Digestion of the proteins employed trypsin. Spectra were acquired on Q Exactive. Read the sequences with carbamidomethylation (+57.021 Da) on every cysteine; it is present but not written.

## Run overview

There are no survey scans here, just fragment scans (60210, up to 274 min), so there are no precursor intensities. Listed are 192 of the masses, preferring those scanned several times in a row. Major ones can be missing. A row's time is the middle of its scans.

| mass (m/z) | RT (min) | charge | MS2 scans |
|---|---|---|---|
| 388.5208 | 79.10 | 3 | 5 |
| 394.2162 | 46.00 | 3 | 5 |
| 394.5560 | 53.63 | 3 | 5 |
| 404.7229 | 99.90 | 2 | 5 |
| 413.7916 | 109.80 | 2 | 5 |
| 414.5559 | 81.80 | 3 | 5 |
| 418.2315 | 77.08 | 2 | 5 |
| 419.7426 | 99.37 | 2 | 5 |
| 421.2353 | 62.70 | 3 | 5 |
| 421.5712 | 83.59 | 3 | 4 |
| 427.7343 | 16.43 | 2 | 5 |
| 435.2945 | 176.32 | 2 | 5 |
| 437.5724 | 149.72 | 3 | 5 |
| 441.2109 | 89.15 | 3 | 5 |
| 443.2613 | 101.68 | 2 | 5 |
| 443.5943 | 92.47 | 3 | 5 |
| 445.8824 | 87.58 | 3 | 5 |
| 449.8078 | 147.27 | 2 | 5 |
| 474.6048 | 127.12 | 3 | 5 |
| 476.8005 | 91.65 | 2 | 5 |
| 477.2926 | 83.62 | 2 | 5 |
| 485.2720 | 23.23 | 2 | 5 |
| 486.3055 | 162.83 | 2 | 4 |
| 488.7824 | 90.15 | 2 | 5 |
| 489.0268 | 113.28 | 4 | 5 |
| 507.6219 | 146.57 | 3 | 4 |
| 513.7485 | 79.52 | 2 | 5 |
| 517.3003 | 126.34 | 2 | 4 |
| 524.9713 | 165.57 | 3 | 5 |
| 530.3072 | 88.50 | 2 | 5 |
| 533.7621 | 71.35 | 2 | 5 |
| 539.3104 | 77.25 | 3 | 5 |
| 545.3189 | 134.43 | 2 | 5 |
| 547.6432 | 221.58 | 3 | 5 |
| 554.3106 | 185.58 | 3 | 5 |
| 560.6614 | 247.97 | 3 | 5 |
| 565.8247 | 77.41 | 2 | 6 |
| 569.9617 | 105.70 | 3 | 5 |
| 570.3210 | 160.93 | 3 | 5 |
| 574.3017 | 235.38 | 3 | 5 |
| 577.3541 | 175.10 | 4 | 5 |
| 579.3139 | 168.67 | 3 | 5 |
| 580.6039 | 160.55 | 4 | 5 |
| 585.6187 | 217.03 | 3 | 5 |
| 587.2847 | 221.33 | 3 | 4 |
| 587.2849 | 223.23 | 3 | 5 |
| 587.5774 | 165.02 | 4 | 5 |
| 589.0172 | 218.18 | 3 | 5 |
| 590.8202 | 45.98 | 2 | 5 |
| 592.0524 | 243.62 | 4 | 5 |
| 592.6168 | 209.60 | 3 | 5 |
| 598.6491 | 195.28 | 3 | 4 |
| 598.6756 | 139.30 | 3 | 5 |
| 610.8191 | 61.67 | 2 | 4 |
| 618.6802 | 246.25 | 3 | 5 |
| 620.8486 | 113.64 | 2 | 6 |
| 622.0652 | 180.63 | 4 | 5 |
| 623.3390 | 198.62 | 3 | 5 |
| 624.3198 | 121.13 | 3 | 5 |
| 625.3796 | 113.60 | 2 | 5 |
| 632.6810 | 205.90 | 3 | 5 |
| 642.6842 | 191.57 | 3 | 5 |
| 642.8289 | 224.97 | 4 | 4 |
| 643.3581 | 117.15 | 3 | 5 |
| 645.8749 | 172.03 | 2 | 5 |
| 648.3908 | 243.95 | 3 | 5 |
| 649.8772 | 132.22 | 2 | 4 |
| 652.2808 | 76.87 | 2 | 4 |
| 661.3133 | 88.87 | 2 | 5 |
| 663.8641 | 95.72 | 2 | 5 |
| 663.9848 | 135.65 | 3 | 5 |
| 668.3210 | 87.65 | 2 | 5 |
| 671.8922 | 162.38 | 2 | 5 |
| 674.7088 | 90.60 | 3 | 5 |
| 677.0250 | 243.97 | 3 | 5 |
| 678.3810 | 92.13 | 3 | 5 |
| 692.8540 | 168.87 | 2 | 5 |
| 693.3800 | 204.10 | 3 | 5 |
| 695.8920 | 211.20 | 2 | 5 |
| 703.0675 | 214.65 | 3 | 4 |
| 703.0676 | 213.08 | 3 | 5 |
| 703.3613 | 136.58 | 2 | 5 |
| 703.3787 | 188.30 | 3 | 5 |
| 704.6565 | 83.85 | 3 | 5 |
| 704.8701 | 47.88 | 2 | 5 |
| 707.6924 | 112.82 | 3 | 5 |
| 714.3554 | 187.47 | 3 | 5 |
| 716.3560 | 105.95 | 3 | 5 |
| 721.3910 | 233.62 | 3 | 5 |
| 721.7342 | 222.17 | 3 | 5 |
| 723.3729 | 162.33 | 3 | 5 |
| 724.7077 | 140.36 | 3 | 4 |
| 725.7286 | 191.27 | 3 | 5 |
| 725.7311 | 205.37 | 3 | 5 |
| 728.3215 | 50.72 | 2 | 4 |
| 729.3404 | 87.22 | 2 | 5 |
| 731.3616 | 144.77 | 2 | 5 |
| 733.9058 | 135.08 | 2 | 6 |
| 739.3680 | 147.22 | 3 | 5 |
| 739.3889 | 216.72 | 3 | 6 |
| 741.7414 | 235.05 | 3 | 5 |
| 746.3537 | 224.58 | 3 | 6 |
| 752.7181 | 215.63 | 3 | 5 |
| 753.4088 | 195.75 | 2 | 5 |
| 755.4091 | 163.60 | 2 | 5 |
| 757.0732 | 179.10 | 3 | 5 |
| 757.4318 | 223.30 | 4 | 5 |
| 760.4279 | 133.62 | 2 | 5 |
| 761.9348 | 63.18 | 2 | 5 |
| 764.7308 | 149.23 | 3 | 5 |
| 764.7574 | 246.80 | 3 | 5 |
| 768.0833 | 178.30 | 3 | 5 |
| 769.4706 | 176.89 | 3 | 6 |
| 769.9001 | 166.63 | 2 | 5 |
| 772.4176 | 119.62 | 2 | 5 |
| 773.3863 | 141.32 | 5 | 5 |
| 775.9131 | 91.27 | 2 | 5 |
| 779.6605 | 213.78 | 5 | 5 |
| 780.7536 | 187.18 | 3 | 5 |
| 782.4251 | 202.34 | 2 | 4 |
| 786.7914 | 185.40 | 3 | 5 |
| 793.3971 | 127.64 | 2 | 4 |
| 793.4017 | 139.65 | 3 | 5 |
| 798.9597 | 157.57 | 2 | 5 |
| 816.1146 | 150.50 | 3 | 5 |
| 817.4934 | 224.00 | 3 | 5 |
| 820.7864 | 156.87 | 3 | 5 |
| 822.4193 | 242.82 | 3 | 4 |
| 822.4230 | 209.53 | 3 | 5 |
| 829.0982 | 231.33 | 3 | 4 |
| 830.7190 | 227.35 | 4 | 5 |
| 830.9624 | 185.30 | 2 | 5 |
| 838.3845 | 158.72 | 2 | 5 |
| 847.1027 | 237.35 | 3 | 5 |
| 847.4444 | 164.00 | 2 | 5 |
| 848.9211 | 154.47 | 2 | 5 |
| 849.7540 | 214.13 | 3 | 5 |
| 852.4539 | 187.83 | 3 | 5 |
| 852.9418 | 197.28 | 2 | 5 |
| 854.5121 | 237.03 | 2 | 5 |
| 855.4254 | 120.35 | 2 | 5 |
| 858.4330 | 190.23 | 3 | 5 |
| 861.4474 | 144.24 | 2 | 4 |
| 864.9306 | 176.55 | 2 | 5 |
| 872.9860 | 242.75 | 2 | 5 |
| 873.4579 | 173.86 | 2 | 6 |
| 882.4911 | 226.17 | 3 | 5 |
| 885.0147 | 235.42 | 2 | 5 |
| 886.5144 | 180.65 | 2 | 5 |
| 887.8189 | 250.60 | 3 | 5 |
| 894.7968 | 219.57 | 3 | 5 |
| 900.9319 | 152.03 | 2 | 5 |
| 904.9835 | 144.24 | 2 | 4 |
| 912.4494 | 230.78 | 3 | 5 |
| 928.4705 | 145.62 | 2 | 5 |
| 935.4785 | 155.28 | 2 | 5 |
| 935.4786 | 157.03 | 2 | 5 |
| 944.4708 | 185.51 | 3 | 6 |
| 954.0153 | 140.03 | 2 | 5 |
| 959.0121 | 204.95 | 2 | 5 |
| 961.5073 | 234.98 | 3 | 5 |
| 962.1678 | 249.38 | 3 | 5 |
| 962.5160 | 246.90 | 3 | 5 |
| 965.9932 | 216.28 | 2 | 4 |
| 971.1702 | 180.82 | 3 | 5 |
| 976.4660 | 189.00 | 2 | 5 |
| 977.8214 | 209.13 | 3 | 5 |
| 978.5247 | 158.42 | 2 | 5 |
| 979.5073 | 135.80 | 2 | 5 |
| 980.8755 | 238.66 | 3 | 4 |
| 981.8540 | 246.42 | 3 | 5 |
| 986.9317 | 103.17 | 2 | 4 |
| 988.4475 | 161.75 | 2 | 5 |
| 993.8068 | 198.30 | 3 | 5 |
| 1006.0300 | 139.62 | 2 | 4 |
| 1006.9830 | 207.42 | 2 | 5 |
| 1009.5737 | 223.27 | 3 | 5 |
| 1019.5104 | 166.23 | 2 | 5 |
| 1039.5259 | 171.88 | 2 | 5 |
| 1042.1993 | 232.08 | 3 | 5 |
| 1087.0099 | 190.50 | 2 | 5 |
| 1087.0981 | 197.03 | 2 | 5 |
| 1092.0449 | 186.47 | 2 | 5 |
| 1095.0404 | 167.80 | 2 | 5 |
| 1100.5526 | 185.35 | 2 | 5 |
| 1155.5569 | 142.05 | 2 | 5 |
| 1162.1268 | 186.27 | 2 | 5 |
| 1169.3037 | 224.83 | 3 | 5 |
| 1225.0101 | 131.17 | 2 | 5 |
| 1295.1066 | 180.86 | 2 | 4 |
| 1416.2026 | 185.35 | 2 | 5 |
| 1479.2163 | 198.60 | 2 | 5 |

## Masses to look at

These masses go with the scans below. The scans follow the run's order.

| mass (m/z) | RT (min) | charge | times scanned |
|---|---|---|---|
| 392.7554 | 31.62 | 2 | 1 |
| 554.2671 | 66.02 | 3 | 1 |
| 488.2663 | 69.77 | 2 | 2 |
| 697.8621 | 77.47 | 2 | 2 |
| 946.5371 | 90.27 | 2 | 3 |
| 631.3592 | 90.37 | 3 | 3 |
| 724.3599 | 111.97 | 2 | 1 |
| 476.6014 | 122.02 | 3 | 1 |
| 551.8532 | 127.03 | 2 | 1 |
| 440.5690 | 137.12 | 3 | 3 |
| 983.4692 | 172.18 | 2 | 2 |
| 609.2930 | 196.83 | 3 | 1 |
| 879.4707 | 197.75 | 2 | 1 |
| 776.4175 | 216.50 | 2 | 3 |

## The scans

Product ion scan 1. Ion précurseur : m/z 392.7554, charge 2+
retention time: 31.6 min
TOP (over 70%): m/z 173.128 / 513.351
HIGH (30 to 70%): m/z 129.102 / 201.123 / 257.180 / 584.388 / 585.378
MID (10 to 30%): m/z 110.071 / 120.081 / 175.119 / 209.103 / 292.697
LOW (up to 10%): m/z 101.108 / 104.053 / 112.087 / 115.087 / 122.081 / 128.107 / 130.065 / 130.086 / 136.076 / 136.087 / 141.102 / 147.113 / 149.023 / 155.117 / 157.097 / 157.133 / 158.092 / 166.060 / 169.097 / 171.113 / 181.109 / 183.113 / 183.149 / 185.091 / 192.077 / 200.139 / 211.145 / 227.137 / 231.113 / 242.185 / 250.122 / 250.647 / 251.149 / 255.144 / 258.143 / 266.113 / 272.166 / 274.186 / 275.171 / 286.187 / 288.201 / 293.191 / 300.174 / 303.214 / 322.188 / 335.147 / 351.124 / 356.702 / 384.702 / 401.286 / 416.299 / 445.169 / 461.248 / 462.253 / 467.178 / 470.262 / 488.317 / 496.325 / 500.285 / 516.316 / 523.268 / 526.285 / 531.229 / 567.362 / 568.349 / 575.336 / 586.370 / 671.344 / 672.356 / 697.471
Peptide: SLAPLKR [95%]
Assignments: immonium K (101.11); immonium R-NH3 (112.09); internal-AP-CO (141.10); y1-NH3 (158.09); internal-AP (169.10); a2 (173.13); y1 (175.12); b2-H2O (183.11); internal-PL-CO (183.15); b2 (201.12); internal-PL (211.15); internal-LK (242.19); y4++ (257.18); y2-NH3 (286.19); y5++ (292.70); y2 (303.21); y3 (416.30); y4-NH3 (496.33); y4 (513.35); y5-NH3 (567.36); y5 (584.39); y6 (697.47)

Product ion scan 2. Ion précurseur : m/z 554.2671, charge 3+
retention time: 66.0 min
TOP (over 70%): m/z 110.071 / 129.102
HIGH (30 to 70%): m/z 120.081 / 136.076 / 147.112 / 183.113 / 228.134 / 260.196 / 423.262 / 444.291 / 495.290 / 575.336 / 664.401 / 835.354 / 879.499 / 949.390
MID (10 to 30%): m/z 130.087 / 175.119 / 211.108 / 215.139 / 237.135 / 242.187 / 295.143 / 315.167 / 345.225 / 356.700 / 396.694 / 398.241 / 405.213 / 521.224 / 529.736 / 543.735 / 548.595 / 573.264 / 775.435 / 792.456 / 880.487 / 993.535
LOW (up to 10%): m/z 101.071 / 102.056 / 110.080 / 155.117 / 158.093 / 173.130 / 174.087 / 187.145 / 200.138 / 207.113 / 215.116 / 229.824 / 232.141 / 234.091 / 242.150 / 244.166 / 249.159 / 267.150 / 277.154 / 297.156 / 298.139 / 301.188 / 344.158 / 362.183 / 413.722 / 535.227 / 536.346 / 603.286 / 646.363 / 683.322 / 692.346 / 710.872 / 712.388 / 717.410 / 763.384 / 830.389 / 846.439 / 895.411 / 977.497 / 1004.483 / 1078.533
Peptide: SREEAFDNHMVIGR [99%]
Assignments: immonium E (102.06); immonium H (110.07); immonium F (120.08); y1-NH3 (158.09); y1 (175.12); y2-NH3 (215.12); y2 (232.14); y3 (345.23); y6++ (356.70); y7-NH3++ (405.21); y7++ (413.72); y4 (444.29); b9-NH3++ (535.23); b9++ (543.74); precursor-NH3+++ (548.60); b5 (573.26); y5 (575.34); y6 (712.39); b7 (835.35)

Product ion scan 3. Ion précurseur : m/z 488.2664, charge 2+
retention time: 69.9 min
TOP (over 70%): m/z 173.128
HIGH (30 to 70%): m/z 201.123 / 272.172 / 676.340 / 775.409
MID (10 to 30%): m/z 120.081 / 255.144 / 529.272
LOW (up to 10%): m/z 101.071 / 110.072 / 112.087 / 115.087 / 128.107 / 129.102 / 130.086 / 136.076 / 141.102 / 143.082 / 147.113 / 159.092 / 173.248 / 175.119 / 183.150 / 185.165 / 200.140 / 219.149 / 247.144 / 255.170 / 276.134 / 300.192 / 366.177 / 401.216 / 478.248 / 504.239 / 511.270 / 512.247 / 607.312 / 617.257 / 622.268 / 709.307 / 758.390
Peptide: SIVFQEPR [99%]
Assignments: immonium Q (101.07); immonium R-NH3 (112.09); immonium F (120.08); a2 (173.13); y1 (175.12); b2 (201.12); internal-VF-CO (219.15); internal-VF (247.14); y2-NH3 (255.14); y2 (272.17); internal-FQ (276.13); b3 (300.19); y3 (401.22); y4-NH3 (512.25); y4 (529.27); y5 (676.34); y6-NH3 (758.39); y6 (775.41)

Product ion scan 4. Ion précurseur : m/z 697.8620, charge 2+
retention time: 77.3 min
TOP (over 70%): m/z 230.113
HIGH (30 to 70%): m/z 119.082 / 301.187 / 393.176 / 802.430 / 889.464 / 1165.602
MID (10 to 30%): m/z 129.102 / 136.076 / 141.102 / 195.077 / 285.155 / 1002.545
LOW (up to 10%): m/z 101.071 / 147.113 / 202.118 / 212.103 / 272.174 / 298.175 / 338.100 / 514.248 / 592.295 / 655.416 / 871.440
Peptide: TQYISPLSTDAAK [99%]
Assignments: immonium Q (101.07); y1-H2O (129.10); immonium Y (136.08); y1 (147.11); a2 (202.12); b2-H2O (212.10); b2 (230.11); internal-ISP (298.18); b3 (393.18); internal-PLSTD (514.25); y6 (592.30); y8 (802.43); y9 (889.46); y10 (1002.55); y11 (1165.60)

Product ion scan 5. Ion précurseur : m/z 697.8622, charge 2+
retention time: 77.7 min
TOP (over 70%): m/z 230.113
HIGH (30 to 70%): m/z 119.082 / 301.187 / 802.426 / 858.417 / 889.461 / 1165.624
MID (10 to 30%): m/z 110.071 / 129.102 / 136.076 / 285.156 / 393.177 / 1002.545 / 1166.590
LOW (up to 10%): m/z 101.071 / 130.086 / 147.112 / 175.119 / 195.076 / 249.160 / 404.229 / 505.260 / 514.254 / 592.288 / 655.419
Same precursor as scan 4 and at about the same time. The peaks in common include that scan's b2, b3, y1, y6, y8, y9 and y10.
Peptide: TQYISPLSTDAAK [99%]
Assignments: immonium Q (101.07); y1-H2O (129.10); y1-NH3 (130.09); immonium Y (136.08); y1 (147.11); b2 (230.11); b3 (393.18); y5 (505.26); y6 (592.29); y8 (802.43); y9 (889.46); y10 (1002.55)

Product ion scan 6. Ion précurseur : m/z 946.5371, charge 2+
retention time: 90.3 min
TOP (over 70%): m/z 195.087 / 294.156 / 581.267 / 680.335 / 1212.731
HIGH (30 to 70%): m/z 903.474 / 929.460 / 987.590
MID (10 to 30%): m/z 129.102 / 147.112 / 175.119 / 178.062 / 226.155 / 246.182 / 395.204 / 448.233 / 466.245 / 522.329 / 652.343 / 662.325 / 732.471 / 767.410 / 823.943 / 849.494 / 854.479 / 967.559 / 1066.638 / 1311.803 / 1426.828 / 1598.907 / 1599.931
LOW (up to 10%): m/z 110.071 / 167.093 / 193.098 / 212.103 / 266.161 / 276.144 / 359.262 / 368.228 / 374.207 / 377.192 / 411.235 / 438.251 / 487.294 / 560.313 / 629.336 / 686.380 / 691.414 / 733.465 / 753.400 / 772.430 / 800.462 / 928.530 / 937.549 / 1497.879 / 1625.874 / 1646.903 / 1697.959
Peptide: none found

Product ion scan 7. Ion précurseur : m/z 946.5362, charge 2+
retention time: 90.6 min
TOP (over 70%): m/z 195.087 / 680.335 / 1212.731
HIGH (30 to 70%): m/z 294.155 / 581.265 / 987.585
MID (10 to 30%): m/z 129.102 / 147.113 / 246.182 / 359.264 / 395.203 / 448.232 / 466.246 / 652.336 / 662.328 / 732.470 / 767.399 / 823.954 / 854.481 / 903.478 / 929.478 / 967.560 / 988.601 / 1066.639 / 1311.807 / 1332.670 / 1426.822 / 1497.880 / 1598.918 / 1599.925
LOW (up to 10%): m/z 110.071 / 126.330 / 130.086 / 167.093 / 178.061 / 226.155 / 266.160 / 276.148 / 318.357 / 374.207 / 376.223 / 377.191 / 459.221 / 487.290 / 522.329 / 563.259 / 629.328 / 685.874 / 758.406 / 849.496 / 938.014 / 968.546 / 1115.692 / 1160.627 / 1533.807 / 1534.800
Peptide: no reliable match

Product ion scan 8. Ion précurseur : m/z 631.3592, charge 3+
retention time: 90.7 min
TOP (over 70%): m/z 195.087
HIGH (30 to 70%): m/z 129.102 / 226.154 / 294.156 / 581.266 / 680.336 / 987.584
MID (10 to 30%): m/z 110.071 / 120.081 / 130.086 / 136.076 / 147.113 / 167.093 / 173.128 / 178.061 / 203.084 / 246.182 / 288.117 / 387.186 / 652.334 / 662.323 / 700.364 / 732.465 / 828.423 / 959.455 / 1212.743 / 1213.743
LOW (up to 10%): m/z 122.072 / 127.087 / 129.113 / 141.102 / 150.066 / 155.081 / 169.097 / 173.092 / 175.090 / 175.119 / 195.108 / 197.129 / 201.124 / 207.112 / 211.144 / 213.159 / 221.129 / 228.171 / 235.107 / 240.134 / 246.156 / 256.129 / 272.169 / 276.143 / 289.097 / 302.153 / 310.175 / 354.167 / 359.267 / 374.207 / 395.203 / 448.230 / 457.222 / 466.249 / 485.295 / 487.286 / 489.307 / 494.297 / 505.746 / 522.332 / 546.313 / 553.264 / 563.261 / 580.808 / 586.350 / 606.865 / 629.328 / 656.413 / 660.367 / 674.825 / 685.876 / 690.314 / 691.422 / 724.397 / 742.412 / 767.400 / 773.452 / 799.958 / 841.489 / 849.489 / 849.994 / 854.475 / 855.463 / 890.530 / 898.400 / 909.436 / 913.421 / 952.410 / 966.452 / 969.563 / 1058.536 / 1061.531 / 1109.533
Peptide: not identified

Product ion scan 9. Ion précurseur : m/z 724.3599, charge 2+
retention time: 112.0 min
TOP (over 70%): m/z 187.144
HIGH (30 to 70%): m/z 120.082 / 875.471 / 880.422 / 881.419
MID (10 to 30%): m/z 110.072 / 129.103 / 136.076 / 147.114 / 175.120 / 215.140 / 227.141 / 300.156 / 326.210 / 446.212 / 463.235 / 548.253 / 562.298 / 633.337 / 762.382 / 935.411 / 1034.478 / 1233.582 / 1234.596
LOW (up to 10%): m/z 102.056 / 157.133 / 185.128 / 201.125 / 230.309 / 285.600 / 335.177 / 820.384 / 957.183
Peptide: TLDNELEAVQGMK [99%]
Assignments: immonium E (102.06); y1-H2O (129.10); y1 (147.11); a2 (187.14); b2 (215.14); internal-EAV (300.16); y3 (335.18); y4-NH3 (446.21); y4 (463.24); y5 (562.30); y6 (633.34); y7 (762.38); y8 (875.47); y11 (1233.58)

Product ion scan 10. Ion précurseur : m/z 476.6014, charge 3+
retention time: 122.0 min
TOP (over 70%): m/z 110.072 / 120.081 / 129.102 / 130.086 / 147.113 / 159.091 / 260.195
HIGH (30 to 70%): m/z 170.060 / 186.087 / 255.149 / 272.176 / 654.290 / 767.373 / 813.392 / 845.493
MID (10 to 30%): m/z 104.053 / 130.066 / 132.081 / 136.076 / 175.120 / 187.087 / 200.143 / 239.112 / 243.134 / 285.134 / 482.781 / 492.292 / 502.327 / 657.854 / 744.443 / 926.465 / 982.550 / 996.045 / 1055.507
Peptide: IGQFHTVE[+14.0157]LELK [85%]; alternatively none of these [15%]
Assignments: immonium H (110.07); immonium F (120.08); y1-H2O (129.10); y1-NH3 (130.09); y1 (147.11); internal-GQ (186.09); internal-HT (239.11); internal-VE[+14.0157] (243.13); y2 (260.20); internal-FH (285.13); y8-H2O++ (482.78); y4 (502.33); y11++ (657.85); y6 (744.44); y7 (845.49); b8 (926.47); y8 (982.55)

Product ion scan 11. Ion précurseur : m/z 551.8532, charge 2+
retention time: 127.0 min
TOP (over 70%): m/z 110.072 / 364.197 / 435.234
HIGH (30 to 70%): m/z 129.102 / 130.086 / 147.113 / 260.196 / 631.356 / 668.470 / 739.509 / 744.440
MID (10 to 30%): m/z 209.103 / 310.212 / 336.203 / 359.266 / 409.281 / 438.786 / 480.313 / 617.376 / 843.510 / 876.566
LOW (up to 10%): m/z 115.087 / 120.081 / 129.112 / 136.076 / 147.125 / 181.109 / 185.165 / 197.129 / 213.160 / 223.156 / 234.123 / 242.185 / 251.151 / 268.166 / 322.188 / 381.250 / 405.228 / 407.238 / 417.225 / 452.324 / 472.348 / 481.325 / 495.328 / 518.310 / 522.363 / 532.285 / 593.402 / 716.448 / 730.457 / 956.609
Peptide: [+42.0106]-ALHAPVLVLK [99%]
Assignments: immonium H (110.07); y1-H2O (129.10); y1-NH3 (130.09); y1 (147.11); internal-HA-CO (181.11); internal-VL-CO (185.17); internal-PV (197.13); internal-HA (209.10); internal-VL (213.16); internal-LH-CO (223.16); y2-H2O (242.19); internal-LH (251.15); y2 (260.20); internal-APV (268.17); internal-PVL (310.21); internal-LHA (322.19); a3 (336.20); y3 (359.27); b3 (364.20); internal-APVL (381.25); a4 (407.24); internal-PVLV (409.28); b4-H2O (417.23); b4 (435.23); y8++ (438.79); y4 (472.35); y9++ (495.33); internal-PVLVL (522.36); b5 (532.29); b6 (631.36); y6 (668.47); a7 (716.45); y7 (739.51); b7 (744.44); b8 (843.51); y8 (876.57)

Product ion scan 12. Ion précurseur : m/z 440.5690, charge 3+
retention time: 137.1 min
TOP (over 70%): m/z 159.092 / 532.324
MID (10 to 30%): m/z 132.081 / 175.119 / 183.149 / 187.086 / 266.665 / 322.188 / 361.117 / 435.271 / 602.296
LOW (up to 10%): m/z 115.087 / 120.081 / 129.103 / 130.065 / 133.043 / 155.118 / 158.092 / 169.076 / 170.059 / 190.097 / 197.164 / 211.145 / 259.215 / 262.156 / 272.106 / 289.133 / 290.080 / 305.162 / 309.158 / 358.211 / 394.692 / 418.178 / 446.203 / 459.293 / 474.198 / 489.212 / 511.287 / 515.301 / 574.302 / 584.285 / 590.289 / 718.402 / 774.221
Peptide: KCEALWPIFR [99%]
Assignments: immonium F (120.08); immonium C(cam) (133.04); y1-NH3 (158.09); immonium W (159.09); y1 (175.12); internal-PI-CO (183.15); internal-PI (211.15); y4++ (266.67); b2-NH3 (272.11); b2 (289.13); internal-CE (290.08); y2-NH3 (305.16); y2 (322.19); internal-PIF (358.21); internal-CEA (361.12); b6++ (394.69); b3 (418.18); y3 (435.27); internal-CEAL (474.20); b4 (489.21); y4-NH3 (515.30); y4 (532.32); a5 (574.30); b5-H2O (584.29); b5 (602.30); y5 (718.40)

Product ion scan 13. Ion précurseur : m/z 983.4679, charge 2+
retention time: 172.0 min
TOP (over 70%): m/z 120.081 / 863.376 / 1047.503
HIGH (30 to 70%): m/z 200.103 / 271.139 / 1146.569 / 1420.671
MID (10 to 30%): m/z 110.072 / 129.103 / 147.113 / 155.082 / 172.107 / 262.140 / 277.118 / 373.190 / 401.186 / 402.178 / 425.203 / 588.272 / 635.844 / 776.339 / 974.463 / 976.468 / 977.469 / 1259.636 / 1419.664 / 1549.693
Peptide: QAAFECLVAISSTYYDK [99%]
Assignments: immonium F (120.08); y1-H2O (129.10); y1 (147.11); a2 (172.11); b2 (200.10); y2 (262.14); b3 (271.14); internal-FE (277.12); internal-CLV (373.19); b4-NH3 (401.19); y3 (425.20); y4 (588.27); y6 (776.34); y7 (863.38); precursor-H2O++ (974.46); y8 (976.47); y8 isotope (977.47); y9 (1047.50); y10 (1146.57); y11 (1259.64); y12 (1419.66)

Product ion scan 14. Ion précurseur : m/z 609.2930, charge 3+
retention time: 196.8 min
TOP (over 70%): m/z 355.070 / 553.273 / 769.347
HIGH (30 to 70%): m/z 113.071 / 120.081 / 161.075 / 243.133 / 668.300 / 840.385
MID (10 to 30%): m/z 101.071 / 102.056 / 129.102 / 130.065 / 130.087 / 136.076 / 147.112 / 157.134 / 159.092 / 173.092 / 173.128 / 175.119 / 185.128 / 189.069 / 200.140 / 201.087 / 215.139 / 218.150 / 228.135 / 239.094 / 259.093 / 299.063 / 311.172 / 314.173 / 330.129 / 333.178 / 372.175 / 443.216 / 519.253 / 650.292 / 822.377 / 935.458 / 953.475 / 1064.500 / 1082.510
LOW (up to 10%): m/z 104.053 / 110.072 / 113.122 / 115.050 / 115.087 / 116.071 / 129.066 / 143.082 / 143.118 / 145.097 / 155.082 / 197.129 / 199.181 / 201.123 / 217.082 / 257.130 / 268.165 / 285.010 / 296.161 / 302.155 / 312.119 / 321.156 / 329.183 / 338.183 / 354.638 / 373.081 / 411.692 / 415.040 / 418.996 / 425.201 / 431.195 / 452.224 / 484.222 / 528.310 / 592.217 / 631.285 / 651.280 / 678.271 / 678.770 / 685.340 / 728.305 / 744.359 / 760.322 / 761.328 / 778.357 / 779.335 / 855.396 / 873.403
Peptide: GMLEEALEIATDTNYR [99%]
Assignments: immonium E (102.06); immonium M (104.05); immonium Y (136.08); a2 (161.08); y1 (175.12); b2 (189.07); internal-EAL-H2O (296.16); b3 (302.16); internal-EEA-H2O (312.12); internal-EAL (314.17); y2-NH3 (321.16); internal-EEA (330.13); y2 (338.18); internal-LEE (372.18); y7-H2O++ (411.69); b4 (431.20); internal-LEEA (443.22); y3 (452.22); y4 (553.27); b6 (631.29); y5-H2O (650.29); y5-NH3 (651.28); y5 (668.30); b7 (744.36); y6 (769.35); y7-H2O (822.38); y7 (840.39); b8-H2O (855.40); b8 (873.40); y8-H2O (935.46); y8 (953.48); y9-H2O (1064.50); y9 (1082.51)

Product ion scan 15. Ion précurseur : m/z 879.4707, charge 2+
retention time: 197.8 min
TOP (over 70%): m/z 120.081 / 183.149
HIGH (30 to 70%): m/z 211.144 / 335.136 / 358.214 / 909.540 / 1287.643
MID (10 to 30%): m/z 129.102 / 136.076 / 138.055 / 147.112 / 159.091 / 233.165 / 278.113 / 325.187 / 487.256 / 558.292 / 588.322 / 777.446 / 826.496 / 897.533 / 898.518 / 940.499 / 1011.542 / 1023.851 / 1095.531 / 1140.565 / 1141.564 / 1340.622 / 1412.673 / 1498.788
Peptide: FLPIFEAYSTESLIK [98%]
Assignments: immonium F (120.08); y1-H2O (129.10); immonium Y (136.08); y1 (147.11); a2 (233.17); b3 (358.21); internal-PIFE (487.26); internal-PIFEA (558.29); y7 (777.45); y8 (940.50); y9 (1011.54); y10 (1140.57); y10 isotope (1141.56); y11 (1287.64)

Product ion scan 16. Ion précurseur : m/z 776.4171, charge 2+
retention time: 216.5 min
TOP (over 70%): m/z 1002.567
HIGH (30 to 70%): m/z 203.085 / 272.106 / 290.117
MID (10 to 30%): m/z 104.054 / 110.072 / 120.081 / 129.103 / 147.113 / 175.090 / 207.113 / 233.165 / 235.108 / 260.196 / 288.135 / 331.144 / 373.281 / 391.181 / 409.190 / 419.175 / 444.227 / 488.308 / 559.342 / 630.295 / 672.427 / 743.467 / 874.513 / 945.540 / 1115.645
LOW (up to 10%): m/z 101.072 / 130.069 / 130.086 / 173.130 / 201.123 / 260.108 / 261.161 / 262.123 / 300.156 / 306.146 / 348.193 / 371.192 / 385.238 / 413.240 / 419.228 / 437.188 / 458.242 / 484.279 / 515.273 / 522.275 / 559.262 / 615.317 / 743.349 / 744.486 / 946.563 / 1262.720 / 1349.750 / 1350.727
Peptide: no confident match

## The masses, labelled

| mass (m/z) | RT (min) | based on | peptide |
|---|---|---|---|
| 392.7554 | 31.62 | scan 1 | SLAPLKR |
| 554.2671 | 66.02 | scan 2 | SREEAFDNHMVIGR |
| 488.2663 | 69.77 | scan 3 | SIVFQEPR |
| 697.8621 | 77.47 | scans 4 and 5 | TQYISPLSTDAAK |
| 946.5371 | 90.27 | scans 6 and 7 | unknown |
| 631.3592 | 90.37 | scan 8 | unknown |
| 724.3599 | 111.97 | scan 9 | TLDNELEAVQGMK |
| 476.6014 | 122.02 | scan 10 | IGQFHTVE[+14.0157]LELK |
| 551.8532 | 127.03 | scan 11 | [+42.0106]-ALHAPVLVLK |
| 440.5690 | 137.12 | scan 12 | KCEALWPIFR |
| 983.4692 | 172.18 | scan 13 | QAAFECLVAISSTYYDK |
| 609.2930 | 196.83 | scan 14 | GMLEEALEIATDTNYR |
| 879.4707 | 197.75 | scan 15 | FLPIFEAYSTESLIK |
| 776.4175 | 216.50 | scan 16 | unknown |